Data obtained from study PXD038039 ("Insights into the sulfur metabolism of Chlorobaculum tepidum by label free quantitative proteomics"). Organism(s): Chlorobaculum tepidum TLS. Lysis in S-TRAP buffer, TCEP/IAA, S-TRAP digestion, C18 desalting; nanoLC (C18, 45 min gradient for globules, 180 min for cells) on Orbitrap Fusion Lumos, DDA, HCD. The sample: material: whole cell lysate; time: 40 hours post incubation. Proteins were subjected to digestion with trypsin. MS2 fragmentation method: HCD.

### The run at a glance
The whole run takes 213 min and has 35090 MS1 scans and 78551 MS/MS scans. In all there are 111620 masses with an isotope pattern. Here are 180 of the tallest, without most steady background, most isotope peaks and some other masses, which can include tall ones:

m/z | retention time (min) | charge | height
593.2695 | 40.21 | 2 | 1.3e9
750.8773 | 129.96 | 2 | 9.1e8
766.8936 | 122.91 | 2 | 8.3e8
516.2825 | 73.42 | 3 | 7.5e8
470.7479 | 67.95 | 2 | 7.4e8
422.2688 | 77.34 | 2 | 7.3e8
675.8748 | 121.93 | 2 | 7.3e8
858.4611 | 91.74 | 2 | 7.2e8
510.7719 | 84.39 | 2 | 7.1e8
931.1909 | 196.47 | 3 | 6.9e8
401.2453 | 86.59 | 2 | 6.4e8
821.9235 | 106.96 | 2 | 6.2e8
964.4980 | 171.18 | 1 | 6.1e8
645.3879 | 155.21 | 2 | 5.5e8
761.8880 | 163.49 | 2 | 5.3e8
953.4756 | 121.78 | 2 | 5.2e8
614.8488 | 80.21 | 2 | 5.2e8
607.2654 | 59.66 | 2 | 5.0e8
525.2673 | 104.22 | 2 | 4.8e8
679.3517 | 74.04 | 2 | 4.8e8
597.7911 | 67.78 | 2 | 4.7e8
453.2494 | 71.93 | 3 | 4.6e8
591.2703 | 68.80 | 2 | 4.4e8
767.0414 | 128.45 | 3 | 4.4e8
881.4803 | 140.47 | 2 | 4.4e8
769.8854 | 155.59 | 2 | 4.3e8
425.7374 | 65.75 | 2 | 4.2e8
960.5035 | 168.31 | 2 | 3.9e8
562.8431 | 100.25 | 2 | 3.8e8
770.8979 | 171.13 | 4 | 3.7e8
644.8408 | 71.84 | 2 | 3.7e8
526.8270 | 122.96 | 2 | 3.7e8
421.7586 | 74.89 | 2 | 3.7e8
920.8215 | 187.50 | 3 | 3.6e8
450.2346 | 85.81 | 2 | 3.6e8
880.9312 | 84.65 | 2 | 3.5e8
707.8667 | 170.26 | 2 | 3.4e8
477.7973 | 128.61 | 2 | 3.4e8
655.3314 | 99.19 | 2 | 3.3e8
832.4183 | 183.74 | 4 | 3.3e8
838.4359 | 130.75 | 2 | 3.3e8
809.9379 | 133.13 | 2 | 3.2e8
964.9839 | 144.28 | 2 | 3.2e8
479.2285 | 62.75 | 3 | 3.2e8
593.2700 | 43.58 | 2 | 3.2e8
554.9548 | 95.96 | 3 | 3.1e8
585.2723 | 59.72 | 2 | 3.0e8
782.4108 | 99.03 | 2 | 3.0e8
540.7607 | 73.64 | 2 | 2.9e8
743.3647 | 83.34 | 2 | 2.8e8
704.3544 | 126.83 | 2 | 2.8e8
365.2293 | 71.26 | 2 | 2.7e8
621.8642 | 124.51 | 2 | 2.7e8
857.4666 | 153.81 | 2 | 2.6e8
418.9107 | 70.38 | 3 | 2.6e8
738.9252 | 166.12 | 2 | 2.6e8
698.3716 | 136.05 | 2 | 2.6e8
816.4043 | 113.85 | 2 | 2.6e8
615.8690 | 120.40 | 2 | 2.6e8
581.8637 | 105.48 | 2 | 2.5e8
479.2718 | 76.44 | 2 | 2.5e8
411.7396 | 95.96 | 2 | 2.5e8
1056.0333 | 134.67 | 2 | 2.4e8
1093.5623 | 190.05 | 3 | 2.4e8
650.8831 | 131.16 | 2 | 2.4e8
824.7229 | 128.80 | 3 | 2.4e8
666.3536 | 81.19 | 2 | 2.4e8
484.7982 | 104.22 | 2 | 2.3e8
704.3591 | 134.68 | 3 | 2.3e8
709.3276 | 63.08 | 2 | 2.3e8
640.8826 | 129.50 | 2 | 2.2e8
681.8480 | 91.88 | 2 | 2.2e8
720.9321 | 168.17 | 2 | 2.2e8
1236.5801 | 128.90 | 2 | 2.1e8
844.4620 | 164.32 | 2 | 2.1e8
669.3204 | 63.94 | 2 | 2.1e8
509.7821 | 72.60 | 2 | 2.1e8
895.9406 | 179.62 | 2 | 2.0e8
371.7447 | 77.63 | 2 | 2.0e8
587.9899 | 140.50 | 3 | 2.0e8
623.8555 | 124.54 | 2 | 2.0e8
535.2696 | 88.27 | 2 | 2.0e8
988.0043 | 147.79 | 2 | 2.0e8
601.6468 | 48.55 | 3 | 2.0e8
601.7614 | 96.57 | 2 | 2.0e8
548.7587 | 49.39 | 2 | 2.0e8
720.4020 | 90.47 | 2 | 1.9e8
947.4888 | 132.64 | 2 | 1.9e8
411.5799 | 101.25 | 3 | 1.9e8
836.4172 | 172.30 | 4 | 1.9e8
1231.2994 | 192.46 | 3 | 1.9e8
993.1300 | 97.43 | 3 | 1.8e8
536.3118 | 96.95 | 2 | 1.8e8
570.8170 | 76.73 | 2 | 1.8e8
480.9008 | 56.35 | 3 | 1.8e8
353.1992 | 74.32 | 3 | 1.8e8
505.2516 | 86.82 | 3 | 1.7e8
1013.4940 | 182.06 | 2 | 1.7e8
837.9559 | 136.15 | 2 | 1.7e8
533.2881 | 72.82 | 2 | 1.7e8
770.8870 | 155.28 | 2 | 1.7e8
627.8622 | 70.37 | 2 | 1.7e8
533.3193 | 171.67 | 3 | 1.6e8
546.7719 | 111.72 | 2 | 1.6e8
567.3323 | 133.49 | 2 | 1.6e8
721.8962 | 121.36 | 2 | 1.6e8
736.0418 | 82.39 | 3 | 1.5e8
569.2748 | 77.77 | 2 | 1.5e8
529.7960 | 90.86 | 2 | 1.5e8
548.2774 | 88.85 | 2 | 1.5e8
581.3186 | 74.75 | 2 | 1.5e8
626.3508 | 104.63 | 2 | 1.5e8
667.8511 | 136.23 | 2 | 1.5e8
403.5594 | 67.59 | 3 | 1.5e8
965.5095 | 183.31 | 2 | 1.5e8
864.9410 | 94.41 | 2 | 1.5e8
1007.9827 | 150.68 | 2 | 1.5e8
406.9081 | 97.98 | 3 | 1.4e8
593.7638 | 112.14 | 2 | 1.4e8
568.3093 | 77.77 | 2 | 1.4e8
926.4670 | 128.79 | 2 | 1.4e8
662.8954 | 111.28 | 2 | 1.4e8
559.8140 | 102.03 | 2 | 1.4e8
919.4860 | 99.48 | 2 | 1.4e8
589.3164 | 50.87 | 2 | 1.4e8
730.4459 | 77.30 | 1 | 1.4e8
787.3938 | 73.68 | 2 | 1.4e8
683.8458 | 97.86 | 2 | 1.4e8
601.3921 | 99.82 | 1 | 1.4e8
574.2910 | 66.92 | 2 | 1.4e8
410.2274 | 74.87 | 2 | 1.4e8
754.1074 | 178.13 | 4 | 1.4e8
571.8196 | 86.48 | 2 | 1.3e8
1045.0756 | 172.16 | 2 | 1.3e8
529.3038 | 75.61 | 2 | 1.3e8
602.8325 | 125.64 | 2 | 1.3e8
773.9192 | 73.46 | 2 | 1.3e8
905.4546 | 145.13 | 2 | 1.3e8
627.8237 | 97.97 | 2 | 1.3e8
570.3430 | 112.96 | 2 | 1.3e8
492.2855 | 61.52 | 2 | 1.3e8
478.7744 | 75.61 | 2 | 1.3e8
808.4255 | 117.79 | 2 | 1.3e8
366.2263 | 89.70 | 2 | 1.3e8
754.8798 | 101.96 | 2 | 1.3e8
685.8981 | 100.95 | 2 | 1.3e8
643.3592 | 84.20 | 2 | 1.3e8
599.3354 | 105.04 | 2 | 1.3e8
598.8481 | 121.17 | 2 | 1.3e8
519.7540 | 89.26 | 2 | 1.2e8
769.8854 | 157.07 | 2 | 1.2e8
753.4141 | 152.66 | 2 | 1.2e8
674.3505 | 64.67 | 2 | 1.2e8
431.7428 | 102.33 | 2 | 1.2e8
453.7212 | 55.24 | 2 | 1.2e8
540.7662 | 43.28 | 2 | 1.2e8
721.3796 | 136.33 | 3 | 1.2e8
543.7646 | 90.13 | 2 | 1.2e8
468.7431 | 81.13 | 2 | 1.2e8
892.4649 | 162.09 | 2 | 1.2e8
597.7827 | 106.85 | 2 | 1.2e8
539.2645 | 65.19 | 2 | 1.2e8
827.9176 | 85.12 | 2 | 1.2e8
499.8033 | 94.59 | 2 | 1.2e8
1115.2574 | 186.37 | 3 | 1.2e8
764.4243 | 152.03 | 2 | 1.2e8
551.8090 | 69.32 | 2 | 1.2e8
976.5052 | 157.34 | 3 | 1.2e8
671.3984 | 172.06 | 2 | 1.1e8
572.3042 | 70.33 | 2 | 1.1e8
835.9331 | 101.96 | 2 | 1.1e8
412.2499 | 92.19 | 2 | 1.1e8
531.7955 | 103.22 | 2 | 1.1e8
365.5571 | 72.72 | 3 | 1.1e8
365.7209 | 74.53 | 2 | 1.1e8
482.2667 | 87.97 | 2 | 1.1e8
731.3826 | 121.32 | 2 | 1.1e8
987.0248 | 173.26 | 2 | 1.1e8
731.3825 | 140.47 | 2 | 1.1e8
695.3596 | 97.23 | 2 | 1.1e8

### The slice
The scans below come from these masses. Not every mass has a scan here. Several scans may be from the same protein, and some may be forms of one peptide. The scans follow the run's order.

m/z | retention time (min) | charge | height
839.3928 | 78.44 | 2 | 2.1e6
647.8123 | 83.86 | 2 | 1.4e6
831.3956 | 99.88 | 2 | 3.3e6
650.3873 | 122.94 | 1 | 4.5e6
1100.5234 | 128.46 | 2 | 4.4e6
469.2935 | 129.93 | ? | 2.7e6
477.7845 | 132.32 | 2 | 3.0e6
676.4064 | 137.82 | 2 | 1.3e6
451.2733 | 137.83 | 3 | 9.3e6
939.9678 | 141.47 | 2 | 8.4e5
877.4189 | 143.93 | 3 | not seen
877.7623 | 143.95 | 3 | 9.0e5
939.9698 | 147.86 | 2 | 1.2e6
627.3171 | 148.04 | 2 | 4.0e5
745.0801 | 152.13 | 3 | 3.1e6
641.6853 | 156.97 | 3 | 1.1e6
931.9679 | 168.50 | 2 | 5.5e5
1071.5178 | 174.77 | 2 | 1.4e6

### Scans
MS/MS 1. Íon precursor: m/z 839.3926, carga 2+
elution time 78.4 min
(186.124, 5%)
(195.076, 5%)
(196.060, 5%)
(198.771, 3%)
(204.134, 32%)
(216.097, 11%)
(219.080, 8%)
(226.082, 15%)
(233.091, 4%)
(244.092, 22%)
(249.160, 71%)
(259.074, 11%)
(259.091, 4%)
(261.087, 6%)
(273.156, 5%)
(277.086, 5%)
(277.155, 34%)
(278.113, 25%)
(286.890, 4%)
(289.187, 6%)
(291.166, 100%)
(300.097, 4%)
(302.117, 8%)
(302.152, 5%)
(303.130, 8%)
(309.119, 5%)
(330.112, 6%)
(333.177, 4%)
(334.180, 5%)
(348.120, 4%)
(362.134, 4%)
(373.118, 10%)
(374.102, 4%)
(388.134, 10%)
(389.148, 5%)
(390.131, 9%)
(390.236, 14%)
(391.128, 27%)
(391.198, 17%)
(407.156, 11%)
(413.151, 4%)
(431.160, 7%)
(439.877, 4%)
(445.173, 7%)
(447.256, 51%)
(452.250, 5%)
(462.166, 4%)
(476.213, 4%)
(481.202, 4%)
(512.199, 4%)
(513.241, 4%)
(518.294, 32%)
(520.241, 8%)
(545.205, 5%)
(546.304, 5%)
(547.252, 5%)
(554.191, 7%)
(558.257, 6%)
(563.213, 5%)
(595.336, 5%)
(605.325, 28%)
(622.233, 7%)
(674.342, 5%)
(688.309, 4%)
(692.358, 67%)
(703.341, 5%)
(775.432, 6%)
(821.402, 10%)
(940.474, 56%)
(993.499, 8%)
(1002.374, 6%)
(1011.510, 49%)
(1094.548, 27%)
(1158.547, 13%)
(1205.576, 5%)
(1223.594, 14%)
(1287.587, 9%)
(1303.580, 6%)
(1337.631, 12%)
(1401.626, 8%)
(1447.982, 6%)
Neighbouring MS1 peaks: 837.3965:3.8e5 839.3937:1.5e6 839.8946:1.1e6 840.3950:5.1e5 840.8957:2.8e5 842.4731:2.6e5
Annotated peaks: 186.12 (y2-H2O), 204.13 (y2), 216.10 (int(SAG)), 219.08 (int(M[+15.9949]A)), 226.08 (int(NE-H2O)), 244.09 (int(NE)), 249.16 (a2), 259.07 (int(EM[+15.9949]-H2O)), 273.16 (y3-H2O), 277.09 (int(EM[+15.9949])), 277.16 (b2), 278.11 (int(YN)), 291.17 (y3), 303.13 (int(SSAG)), 330.11 (int(EM[+15.9949]A-H2O)), 348.12 (int(EM[+15.9949]A)), 373.12 (int(NEM[+15.9949]-H2O)), 389.15 (int(YNE-H2O)), 390.24 (y4), 391.13 (int(NEM[+15.9949])), 391.20 (b3), 407.16 (int(YNE)), 447.26 (y5), 462.17 (int(NEM[+15.9949]A)), 518.29 (y6), 520.24 (b4), 554.19 (int(YNEM[+15.9949])), 605.33 (y7), 674.34 (y8-H2O), 692.36 (y8), 940.47 (y10), 993.50 (y11-H2O), 1011.51 (y11), 1094.55 (y12-CH4SO), 1158.55 (y12), 1223.59 (y13-CH4SO), 1287.59 (y13), 1337.63 (y14-CH4SO), 1401.63 (y14)
Best candidate: IYNEM[+15.9949]ATFSSAGVSGK, 0.99
From: Nicotinate-nucleotide--dimethylbenzimidazole phosphoribosyltransferase (cobT, Q8KDU8)

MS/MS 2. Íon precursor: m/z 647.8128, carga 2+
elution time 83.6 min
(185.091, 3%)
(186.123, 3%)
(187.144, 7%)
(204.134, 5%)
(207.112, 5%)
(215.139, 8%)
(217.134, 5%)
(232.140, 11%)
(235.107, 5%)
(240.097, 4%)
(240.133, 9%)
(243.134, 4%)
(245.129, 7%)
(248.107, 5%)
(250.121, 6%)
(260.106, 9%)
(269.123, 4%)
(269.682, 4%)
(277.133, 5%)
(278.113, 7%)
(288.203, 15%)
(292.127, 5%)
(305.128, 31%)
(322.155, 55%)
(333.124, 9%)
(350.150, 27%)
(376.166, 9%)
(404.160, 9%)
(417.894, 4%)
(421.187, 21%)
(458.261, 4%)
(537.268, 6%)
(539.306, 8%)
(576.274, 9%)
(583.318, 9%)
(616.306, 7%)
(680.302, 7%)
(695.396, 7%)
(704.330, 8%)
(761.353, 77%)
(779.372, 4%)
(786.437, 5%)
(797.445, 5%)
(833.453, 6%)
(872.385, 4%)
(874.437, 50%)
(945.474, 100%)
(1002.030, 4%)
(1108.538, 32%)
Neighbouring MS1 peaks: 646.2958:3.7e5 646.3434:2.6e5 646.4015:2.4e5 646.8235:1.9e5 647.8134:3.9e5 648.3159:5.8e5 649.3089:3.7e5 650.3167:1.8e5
Annotated peaks: 207.11 (int(YA-CO)), 232.14 (y2), 235.11 (int(YA)), 322.16 (a2), 350.15 (b2), 421.19 (b3), 576.27 (y5), 704.33 (y6), 761.35 (y7), 874.44 (y8), 945.47 (y9), 1108.54 (y10)
Best candidate: WYALGQTNEGR, 0.99
From: BrnT family toxin (CT0821, Q8KE69)

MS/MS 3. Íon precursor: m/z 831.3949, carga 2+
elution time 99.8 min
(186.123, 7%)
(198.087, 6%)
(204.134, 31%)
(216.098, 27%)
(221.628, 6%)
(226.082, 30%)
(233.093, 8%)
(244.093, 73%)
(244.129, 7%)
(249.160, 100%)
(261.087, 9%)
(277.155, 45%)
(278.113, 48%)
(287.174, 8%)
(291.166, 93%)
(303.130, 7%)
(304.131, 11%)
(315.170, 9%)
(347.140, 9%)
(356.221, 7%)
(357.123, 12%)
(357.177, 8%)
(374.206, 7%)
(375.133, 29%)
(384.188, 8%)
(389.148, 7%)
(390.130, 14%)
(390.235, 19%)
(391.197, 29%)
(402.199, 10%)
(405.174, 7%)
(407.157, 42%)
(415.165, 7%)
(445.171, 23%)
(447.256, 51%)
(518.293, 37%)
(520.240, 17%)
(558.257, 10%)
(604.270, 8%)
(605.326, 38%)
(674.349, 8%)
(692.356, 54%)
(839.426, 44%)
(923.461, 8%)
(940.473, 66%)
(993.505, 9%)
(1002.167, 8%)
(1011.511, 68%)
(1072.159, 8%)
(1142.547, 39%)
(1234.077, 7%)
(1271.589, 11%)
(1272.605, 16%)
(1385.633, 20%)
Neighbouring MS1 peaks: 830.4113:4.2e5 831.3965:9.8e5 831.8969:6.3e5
Against scan 1, this peptide measures about 16.00 Da lighter. The peaks in common include that scan's y3, y4, y5, y6, y7, y8, y10 and y11. Moved by the same mass: that scan's y12 to 1142.55, y13 to 1271.59, y14 to 1385.63.
Annotated peaks: 186.12 (y2-H2O), 198.09 (int(SAG-H2O)), 204.13 (y2), 216.10 (int(SAG)), 226.08 (int(NE-H2O)), 244.09 (int(NE)), 244.13 (int(GVS)), 249.16 (a2), 277.16 (b2), 278.11 (int(YN)), 291.17 (y3), 303.13 (int(SSAG)), 304.13 (int(MAT)), 357.12 (int(NEM-H2O)), 375.13 (int(NEM)), 389.15 (int(YNE-H2O)), 390.24 (y4), 391.20 (b3), 407.16 (int(YNE)), 447.26 (y5), 518.29 (y6), 520.24 (b4), 605.33 (y7), 674.35 (y8-H2O), 692.36 (y8), 839.43 (y9), 940.47 (y10), 993.51 (y11-H2O), 1011.51 (y11), 1142.55 (y12), 1271.59 (y13), 1385.63 (y14)
Best candidate: IYNEMATFSSAGVSGK, 0.99
From: Nicotinate-nucleotide--dimethylbenzimidazole phosphoribosyltransferase (cobT, Q8KDU8)

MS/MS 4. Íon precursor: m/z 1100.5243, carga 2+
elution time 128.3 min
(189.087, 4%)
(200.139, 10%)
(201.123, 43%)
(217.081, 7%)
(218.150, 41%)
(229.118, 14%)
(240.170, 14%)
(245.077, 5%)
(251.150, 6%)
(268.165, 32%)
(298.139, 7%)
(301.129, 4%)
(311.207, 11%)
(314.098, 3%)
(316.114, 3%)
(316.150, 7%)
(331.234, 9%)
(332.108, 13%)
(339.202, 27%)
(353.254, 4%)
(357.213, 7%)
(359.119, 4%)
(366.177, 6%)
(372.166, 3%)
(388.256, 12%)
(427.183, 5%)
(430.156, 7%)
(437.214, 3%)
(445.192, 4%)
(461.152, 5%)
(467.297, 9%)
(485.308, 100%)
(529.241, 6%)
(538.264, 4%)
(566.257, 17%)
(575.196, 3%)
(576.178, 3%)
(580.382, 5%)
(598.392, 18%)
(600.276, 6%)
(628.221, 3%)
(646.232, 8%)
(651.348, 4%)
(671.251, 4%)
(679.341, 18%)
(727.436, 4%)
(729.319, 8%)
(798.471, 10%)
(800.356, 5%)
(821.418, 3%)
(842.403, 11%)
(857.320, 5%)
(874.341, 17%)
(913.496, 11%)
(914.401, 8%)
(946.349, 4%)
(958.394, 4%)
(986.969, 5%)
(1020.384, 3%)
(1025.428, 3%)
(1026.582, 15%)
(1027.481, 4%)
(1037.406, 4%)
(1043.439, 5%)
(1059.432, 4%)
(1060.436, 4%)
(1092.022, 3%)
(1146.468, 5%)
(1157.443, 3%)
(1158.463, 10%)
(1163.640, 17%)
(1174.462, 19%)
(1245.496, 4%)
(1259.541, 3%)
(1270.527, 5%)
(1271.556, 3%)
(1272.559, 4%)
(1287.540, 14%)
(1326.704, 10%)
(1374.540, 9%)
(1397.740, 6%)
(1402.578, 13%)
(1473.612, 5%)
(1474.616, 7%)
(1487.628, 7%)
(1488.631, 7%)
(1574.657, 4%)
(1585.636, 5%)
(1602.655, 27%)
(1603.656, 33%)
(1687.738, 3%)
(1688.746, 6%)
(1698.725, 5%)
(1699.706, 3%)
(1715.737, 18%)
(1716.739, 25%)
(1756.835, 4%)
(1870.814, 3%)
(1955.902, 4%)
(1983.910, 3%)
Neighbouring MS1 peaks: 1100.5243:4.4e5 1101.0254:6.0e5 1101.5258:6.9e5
Annotated peaks: 200.14 (y2-H2O), 201.12 (y2-NH3), 218.15 (y2), 331.23 (y3), 1092.02 (p-NH3(2+)), 1698.73 (b14)
Best candidate: [+42.0106]-M[+15.9949]NLFTGITGFQWDEGNLAK, 0.35 or M[+15.9949]NLFTGITGFQWDEGNLAK[+42.0106], 0.20
From: BrnT family toxin (CT0821, Q8KE69), if the peptide is right

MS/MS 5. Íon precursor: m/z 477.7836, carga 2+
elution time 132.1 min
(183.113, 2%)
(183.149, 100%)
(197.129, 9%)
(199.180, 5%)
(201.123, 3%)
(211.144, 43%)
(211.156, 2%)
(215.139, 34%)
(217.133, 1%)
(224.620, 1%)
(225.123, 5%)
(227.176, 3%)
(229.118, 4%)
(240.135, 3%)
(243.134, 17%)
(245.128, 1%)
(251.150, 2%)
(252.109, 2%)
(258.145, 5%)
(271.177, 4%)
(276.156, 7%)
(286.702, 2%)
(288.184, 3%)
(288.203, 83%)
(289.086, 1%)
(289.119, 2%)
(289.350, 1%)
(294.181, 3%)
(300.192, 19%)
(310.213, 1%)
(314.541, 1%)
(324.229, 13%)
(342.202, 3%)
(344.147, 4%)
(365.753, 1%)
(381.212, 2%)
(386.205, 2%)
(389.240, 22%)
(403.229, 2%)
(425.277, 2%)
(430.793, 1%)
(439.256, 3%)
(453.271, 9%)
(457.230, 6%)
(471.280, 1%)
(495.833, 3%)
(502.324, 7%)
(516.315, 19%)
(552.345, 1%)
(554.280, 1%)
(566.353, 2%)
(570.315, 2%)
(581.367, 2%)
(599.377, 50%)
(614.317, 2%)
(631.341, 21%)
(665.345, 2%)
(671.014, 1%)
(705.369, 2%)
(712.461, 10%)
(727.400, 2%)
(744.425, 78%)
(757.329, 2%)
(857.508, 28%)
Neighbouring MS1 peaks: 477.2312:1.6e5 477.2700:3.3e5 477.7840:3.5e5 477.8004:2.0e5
Annotated peaks: 183.15 (a2), 199.18 (int(IL-CO)), 201.12 (int(LD-CO)), 211.14 (b2), 227.18 (int(IL)), 229.12 (int(LD)), 271.18 (y2-NH3), 288.20 (y2), 324.23 (b3), 342.20 (int(ILD)), 344.15 (int(DLD)), 386.21 (y3-NH3), 403.23 (y3), 439.26 (b4), 457.23 (int(LDLD)), 516.32 (y4), 552.35 (b5), 614.32 (y5-NH3), 631.34 (y5), 727.40 (y6-NH3), 744.43 (y6), 857.51 (y7)
Best candidate: PILDLDLR, 0.99
From: Nicotinate-nucleotide--dimethylbenzimidazole phosphoribosyltransferase (cobT, Q8KDU8)

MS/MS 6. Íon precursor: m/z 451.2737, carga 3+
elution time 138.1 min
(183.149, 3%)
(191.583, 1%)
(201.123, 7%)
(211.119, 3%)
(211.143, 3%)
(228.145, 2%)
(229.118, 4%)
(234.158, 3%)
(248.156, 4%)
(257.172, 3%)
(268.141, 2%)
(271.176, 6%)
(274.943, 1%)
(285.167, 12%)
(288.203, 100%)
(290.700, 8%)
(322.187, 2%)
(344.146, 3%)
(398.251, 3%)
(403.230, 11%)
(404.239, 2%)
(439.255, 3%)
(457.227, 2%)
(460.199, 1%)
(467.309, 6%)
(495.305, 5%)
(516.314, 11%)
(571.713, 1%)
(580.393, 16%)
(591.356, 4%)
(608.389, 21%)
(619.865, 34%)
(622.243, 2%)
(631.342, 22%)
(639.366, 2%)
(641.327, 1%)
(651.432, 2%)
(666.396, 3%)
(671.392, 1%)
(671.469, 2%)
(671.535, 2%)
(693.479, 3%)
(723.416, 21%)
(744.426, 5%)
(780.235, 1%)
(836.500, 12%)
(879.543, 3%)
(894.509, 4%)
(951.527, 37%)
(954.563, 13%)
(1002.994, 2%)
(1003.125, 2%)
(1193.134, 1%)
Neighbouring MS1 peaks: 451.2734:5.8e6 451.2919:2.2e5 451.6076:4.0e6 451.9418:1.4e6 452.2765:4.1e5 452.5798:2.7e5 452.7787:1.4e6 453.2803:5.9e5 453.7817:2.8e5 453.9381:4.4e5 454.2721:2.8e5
Against scan 5, this peptide measures about 397.25 Da heavier. Shared peaks include that scan's y2, y3, y4, y5 and y6. Moved by the same mass: scan 5's b2 to 608.39 (b6 here), b4 to 836.50 (b8 here).
Annotated peaks: 183.15 (int(PI-CO)), 201.12 (int(LD-CO)), 211.14 (int(PI)), 228.15 (int(AR)), 229.12 (int(LD)), 248.16 (b5(2+)), 271.18 (y2-NH3), 285.17 (int(GAR)), 288.20 (y2), 344.15 (int(DLD)), 398.25 (b4), 403.23 (y3), 439.26 (int(PILD)), 457.23 (int(LDLD)), 467.31 (a5), 495.31 (b5), 516.31 (y4), 580.39 (a6), 591.36 (y10(2+)), 608.39 (b6), 619.87 (y11(2+)), 631.34 (y5), 744.43 (y6), 836.50 (b8), 954.56 (y8)
Best candidate: LGARPILDLDLR, 0.99
From: Nicotinate-nucleotide--dimethylbenzimidazole phosphoribosyltransferase (cobT, Q8KDU8)

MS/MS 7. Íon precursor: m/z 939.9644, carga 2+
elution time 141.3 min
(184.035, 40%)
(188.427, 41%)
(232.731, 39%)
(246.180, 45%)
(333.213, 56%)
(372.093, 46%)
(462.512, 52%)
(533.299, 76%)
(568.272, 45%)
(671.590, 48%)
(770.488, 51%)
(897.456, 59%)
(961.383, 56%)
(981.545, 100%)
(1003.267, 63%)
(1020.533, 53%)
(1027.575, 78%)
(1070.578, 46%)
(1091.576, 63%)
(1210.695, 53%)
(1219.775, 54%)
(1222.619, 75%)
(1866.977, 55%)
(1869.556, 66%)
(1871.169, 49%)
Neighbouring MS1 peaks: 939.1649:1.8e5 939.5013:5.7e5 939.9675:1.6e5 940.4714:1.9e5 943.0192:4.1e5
Annotated peaks: 246.18 (y2), 333.21 (y3), 533.30 (y5), 568.27 (b7-H2O), 1020.53 (y9), 1027.58 (y10-CH4SO), 1091.58 (y10), 1222.62 (y11)
Best candidate: LGEGTGAAMAM[+15.9949]QVIEASVK, 0.90
From: Nicotinate-nucleotide--dimethylbenzimidazole phosphoribosyltransferase (cobT, Q8KDU8)

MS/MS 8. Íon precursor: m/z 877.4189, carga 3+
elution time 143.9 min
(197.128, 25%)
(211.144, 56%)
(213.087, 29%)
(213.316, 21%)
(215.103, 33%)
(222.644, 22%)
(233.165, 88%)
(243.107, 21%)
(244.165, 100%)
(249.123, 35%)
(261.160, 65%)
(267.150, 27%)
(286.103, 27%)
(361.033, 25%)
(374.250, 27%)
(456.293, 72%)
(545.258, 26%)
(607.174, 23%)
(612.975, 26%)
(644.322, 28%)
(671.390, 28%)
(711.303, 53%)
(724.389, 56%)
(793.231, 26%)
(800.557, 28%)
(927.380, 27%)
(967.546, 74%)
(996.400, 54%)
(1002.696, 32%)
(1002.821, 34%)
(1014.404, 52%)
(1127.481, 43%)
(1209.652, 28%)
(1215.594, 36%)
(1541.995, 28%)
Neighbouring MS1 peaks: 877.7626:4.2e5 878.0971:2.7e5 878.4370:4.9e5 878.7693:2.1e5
Annotated peaks: 244.17 (y2), 545.26 (y5), 644.32 (y6), 711.30 (b7), 927.38 (b9), 967.55 (y9), 996.40 (b10-H2O), 1014.40 (b10), 1127.48 (b11), 1209.65 (y11)
Best candidate: HGVSNSESESIFFNQPLIVADDPK, 0.90
From: BrnT family toxin (CT0821, Q8KE69)

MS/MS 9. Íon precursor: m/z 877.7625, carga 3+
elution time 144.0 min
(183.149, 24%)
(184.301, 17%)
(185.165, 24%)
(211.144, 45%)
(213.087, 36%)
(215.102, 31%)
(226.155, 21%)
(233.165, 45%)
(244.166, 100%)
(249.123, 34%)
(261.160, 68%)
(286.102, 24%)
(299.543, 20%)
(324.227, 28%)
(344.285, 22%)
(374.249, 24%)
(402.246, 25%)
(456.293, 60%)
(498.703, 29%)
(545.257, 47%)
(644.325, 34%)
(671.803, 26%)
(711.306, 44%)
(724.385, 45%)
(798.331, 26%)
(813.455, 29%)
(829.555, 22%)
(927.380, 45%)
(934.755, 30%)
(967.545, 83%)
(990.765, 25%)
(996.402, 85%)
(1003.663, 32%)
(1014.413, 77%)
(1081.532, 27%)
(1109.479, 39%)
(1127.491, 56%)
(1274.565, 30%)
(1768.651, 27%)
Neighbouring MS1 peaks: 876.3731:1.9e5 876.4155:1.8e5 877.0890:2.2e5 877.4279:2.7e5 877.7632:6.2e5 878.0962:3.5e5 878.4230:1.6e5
Annotated peaks: 183.15 (int(PL-CO)), 211.14 (int(PL)), 213.09 (int(DP)), 226.16 (y2-H2O), 233.17 (int(IF-CO)), 244.17 (y2), 261.16 (int(IF)), 324.23 (int(PLI)), 498.70 (b10-H2O(2+)), 545.26 (y5), 644.33 (y6), 711.31 (b7), 798.33 (b8), 927.38 (b9), 967.55 (y9), 996.40 (b10-H2O), 1014.41 (b10), 1109.48 (b11-H2O), 1127.49 (b11), 1274.57 (b12)
Best candidate: HGVSNSESESIFFNQPLIVADDPK at M+1, 0.90
From: BrnT family toxin (CT0821, Q8KE69)

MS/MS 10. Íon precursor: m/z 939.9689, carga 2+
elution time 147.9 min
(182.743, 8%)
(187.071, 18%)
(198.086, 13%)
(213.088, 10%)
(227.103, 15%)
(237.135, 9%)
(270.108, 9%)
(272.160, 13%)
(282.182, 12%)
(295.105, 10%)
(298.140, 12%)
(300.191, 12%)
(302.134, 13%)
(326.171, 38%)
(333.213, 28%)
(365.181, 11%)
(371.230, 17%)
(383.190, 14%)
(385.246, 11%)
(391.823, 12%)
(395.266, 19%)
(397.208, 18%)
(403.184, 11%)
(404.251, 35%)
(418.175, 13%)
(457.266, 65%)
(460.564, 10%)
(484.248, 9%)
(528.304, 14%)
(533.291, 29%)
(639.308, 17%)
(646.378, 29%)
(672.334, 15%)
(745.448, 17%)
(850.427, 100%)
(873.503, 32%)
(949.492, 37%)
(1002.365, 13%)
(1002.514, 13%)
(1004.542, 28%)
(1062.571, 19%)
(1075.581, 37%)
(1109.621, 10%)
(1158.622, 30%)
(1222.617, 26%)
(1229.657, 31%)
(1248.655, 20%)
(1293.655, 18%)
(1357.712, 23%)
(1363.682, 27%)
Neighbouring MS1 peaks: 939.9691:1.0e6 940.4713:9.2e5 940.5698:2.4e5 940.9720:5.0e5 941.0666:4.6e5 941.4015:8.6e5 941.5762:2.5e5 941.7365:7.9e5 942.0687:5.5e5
Same precursor as scan 7, but 7 min later. A modification may sit on another residue here, which would move the fragments between the two sites. Recurring here: scan 7's y3, y5 and y11.
Annotated peaks: 272.16 (a3), 333.21 (y3), 404.25 (y4), 533.29 (y5), 639.31 (b8-H2O), 646.38 (y6), 745.45 (y7), 873.50 (y8), 1004.54 (y9), 1075.58 (y10), 1158.62 (y11-CH4SO), 1222.62 (y11), 1229.66 (y12-CH4SO), 1293.66 (y12), 1357.71 (y14-CH4SO)
Best candidate: LGEGTGAAM[+15.9949]AMQVIEASVK, 0.99
From: Nicotinate-nucleotide--dimethylbenzimidazole phosphoribosyltransferase (cobT, Q8KDU8)

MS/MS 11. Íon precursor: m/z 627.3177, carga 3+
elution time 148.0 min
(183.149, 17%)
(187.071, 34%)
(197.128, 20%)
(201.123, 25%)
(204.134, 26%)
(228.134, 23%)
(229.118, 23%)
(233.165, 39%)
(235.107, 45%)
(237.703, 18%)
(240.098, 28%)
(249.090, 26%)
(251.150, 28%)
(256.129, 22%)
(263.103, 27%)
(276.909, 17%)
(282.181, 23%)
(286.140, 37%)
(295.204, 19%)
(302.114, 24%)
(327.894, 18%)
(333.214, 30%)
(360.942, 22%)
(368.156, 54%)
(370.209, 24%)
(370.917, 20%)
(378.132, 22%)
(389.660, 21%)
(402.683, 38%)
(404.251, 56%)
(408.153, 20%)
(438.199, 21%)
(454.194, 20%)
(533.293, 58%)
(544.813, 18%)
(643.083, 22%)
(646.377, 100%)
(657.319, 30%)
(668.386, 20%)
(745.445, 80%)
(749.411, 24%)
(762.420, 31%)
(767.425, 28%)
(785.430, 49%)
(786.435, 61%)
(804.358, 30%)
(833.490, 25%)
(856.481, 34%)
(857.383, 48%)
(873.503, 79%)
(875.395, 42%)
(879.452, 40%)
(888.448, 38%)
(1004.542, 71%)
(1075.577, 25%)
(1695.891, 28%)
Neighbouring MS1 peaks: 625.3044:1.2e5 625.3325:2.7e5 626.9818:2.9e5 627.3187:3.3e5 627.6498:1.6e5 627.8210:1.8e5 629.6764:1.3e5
Annotated peaks: 333.21 (y3), 404.25 (y4), 533.29 (y5), 646.38 (y6), 657.32 (b8), 745.45 (y7), 804.36 (b9), 856.48 (y8-NH3), 857.38 (b10-H2O), 873.50 (y8), 875.40 (b10), 1004.54 (y9), 1075.58 (y10)
Best candidate: LGEGTGAAM[+15.9949]AMQVIEASVK at M+1, 0.99
From: Nicotinate-nucleotide--dimethylbenzimidazole phosphoribosyltransferase (cobT, Q8KDU8)

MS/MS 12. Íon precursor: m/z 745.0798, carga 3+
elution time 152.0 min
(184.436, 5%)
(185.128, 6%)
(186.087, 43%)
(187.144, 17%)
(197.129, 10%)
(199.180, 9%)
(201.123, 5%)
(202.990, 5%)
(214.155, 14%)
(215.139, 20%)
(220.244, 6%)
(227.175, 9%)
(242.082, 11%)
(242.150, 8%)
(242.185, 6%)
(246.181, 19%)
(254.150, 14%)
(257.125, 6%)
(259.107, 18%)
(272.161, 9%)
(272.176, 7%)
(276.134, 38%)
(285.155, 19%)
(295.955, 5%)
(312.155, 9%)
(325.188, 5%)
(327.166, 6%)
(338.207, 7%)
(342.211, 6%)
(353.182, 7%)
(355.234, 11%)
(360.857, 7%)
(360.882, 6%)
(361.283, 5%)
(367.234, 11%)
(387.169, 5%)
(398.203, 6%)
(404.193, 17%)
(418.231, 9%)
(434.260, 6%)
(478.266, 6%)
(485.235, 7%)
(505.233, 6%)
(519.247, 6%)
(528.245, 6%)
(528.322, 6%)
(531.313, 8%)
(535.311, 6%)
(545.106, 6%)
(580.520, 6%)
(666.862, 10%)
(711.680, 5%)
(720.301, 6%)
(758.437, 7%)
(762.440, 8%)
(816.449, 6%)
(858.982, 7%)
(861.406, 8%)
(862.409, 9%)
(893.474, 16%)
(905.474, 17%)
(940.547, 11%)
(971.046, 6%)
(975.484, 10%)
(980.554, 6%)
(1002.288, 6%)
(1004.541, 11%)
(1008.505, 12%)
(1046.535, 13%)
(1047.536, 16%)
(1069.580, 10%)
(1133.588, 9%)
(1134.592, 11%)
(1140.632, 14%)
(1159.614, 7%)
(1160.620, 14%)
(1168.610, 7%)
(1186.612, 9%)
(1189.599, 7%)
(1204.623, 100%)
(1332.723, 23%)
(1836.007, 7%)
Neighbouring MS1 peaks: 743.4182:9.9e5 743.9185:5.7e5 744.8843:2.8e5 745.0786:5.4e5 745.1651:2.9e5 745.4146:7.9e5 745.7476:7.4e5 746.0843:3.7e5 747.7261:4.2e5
Annotated peaks: 246.18 (y2), 254.15 (int(LAS-H2O)), 259.11 (b2-NH3), 272.16 (int(LAS)), 276.13 (b2), 312.16 (int(PVD)), 355.23 (int(QLL)), 387.17 (b3-NH3), 404.19 (b3), 434.26 (y4), 535.31 (y5), 666.86 (y12(2+)), 762.44 (y7), 858.98 (y16(2+)), 893.47 (y8), 971.05 (y18-NH3(2+)), 1008.51 (y9), 1186.61 (y11-H2O), 1204.62 (y11), 1332.72 (y12)
Best candidate: FQQLLASIKPVDMNLTSTVK, 0.99
From: Nicotinate-nucleotide--dimethylbenzimidazole phosphoribosyltransferase (cobT, Q8KDU8)

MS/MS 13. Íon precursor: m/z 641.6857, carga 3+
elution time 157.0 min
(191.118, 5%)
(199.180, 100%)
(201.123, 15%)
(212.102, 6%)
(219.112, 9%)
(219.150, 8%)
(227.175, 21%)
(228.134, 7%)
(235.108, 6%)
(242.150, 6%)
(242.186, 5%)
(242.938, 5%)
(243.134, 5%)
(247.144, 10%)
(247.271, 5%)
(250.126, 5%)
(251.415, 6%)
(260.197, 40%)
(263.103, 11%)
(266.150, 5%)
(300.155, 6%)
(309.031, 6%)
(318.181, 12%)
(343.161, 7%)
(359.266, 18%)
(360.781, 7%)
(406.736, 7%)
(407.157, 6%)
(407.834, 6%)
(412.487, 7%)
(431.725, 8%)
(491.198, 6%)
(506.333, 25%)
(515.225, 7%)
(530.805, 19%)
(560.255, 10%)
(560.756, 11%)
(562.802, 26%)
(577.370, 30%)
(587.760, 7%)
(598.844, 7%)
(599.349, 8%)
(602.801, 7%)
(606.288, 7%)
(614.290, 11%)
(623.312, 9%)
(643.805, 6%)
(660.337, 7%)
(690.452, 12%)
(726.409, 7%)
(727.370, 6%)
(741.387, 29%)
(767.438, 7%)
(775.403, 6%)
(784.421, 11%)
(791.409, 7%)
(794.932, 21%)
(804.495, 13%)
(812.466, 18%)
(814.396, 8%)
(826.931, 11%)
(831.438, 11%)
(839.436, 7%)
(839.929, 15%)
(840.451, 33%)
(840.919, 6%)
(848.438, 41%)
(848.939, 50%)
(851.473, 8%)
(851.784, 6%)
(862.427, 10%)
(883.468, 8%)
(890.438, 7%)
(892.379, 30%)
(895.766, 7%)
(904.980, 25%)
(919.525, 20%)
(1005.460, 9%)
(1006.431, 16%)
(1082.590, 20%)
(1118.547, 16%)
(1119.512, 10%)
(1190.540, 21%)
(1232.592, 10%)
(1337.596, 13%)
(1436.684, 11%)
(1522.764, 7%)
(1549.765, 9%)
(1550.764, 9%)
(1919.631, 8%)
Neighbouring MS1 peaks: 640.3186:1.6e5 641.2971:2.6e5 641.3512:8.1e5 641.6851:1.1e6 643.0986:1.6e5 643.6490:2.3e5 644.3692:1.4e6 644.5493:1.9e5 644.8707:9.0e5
Annotated peaks: 191.12 (int(AF-CO)), 199.18 (a2), 219.11 (int(AF)), 219.15 (int(FV-CO)), 227.18 (b2), 228.13 (int(NL)), 242.19 (y2-H2O), 243.13 (int(LE)), 247.14 (int(FV)), 260.20 (y2), 318.18 (int(AFV)), 343.16 (int(DNL)), 359.27 (y3), 506.33 (y4), 577.37 (y5), 690.45 (y6), 726.41 (y12(2+)), 741.39 (b6), 775.40 (y13-NH3(2+)), 804.50 (y7), 812.47 (a7), 839.44 (y14-H2O(2+)), 839.93 (y14-NH3(2+)), 840.45 (b7), 848.44 (y14(2+)), 848.94 (y14(2+) iso1), 904.98 (y15(2+)), 919.53 (y8), 1082.59 (y9), 1118.55 (b9), 1232.59 (b10)
Best candidate: LLEDRNVYDNLAFVLK at M+1, 0.90
From: Cell division ATP-binding protein FtsE (ftsE, Q8KEU2)

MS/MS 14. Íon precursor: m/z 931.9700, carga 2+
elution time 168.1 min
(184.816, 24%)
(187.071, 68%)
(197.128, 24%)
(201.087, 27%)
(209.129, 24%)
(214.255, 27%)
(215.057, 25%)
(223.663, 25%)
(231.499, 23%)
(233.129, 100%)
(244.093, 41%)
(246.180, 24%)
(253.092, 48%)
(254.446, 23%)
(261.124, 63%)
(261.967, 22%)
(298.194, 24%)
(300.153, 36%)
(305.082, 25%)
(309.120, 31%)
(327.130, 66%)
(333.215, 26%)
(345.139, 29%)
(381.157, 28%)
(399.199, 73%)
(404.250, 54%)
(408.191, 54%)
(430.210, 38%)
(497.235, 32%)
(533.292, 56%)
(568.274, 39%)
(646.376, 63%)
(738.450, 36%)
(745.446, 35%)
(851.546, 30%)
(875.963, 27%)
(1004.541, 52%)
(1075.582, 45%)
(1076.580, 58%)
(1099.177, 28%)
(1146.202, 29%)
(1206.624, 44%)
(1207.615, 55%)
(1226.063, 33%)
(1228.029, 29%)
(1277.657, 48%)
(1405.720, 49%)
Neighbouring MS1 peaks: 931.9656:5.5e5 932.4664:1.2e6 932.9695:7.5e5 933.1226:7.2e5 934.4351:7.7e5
Compared with scan 7, this peptide measures about 15.99 Da lighter. Recurring here: scan 7's y2, y3 and y5. Shifted by that mass: scan 7's y9 to 1004.54, y10 to 1075.58, y11 to 1206.62.
Annotated peaks: 244.09 (int(GEG)), 246.18 (y2), 300.15 (b3), 333.22 (y3), 345.14 (int(GEGT)), 404.25 (y4), 430.21 (int(AMQV)), 497.24 (b6-H2O), 533.29 (y5), 568.27 (b7-H2O), 646.38 (y6), 745.45 (y7), 1004.54 (y9), 1075.58 (y10), 1076.58 (y10 iso1), 1206.62 (y11), 1277.66 (y12), 1405.72 (y14)
Best candidate: LGEGTGAAMAMQVIEASVK, 0.99
From: Nicotinate-nucleotide--dimethylbenzimidazole phosphoribosyltransferase (cobT, Q8KDU8)

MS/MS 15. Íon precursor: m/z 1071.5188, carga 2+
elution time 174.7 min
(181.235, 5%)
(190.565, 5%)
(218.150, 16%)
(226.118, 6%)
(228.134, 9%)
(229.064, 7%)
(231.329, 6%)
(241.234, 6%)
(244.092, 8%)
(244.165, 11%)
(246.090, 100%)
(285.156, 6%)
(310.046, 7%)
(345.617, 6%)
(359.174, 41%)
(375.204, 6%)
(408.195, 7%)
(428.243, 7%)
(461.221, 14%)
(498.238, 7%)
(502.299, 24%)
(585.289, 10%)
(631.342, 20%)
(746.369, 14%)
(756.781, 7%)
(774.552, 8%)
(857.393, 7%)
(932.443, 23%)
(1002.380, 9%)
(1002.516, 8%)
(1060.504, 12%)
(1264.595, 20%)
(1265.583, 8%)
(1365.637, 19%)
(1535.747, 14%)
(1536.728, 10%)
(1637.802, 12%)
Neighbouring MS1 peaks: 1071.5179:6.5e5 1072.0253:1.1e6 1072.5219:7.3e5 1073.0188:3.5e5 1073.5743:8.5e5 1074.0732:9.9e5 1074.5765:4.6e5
Annotated peaks: 218.15 (y2), 228.13 (int(NL)), 229.06 (b2-NH3), 246.09 (b2), 285.16 (int(GNL)), 359.17 (b3), 375.20 (int(NLF)), 502.30 (y5), 631.34 (y6), 746.37 (y7), 932.44 (y8), 1060.50 (y9), 1264.60 (y11), 1365.64 (y12), 1535.75 (y14)
Best candidate: MNLFTGITGFQWDEGNLAK, 0.99
From: BrnT family toxin (CT0821, Q8KE69)

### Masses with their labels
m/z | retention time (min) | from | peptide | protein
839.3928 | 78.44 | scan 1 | IYNEM[+15.9949]ATFSSAGVSGK | cobT
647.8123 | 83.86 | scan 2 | WYALGQTNEGR | BrnT family toxin (Q8KE69)
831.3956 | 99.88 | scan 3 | IYNEMATFSSAGVSGK | cobT
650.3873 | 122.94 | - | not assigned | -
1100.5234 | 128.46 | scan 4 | [+42.0106]-M[+15.9949]NLFTGITGFQWDEGNLAK (only a guess) | BrnT family toxin (Q8KE69), if the peptide is right
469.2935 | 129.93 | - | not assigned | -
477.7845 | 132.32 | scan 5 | PILDLDLR | cobT
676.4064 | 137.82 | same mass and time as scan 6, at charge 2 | LGARPILDLDLR | cobT
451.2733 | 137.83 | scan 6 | LGARPILDLDLR | cobT
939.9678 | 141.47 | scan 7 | LGEGTGAAMAM[+15.9949]QVIEASVK | cobT
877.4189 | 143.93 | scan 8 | HGVSNSESESIFFNQPLIVADDPK | BrnT family toxin (Q8KE69)
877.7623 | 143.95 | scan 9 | HGVSNSESESIFFNQPLIVADDPK at M+1 | BrnT family toxin (Q8KE69)
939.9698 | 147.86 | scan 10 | LGEGTGAAM[+15.9949]AMQVIEASVK | cobT
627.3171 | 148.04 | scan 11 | LGEGTGAAM[+15.9949]AMQVIEASVK at M+1 | cobT
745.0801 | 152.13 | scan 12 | FQQLLASIKPVDMNLTSTVK | cobT
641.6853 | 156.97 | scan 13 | LLEDRNVYDNLAFVLK at M+1 | ftsE
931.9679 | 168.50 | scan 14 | LGEGTGAAMAMQVIEASVK | cobT
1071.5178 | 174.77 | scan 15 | MNLFTGITGFQWDEGNLAK | BrnT family toxin (Q8KE69)

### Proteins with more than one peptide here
- Scans 1, 3, 5, 6, 7, 10, 11, 12 and 14: 5 peptides of Nicotinate-nucleotide--dimethylbenzimidazole phosphoribosyltransferase (cobT, Q8KDU8). These scans cover residues 5-24 and 305-351 of its 353 residues.
- Scans 2, 8, 9 and 15: 3 peptides of BrnT family toxin (CT0821, Q8KE69). These scans cover residues 1-19, 24-47 and 55-65 of its 102 residues. Scan 4 may belong here too.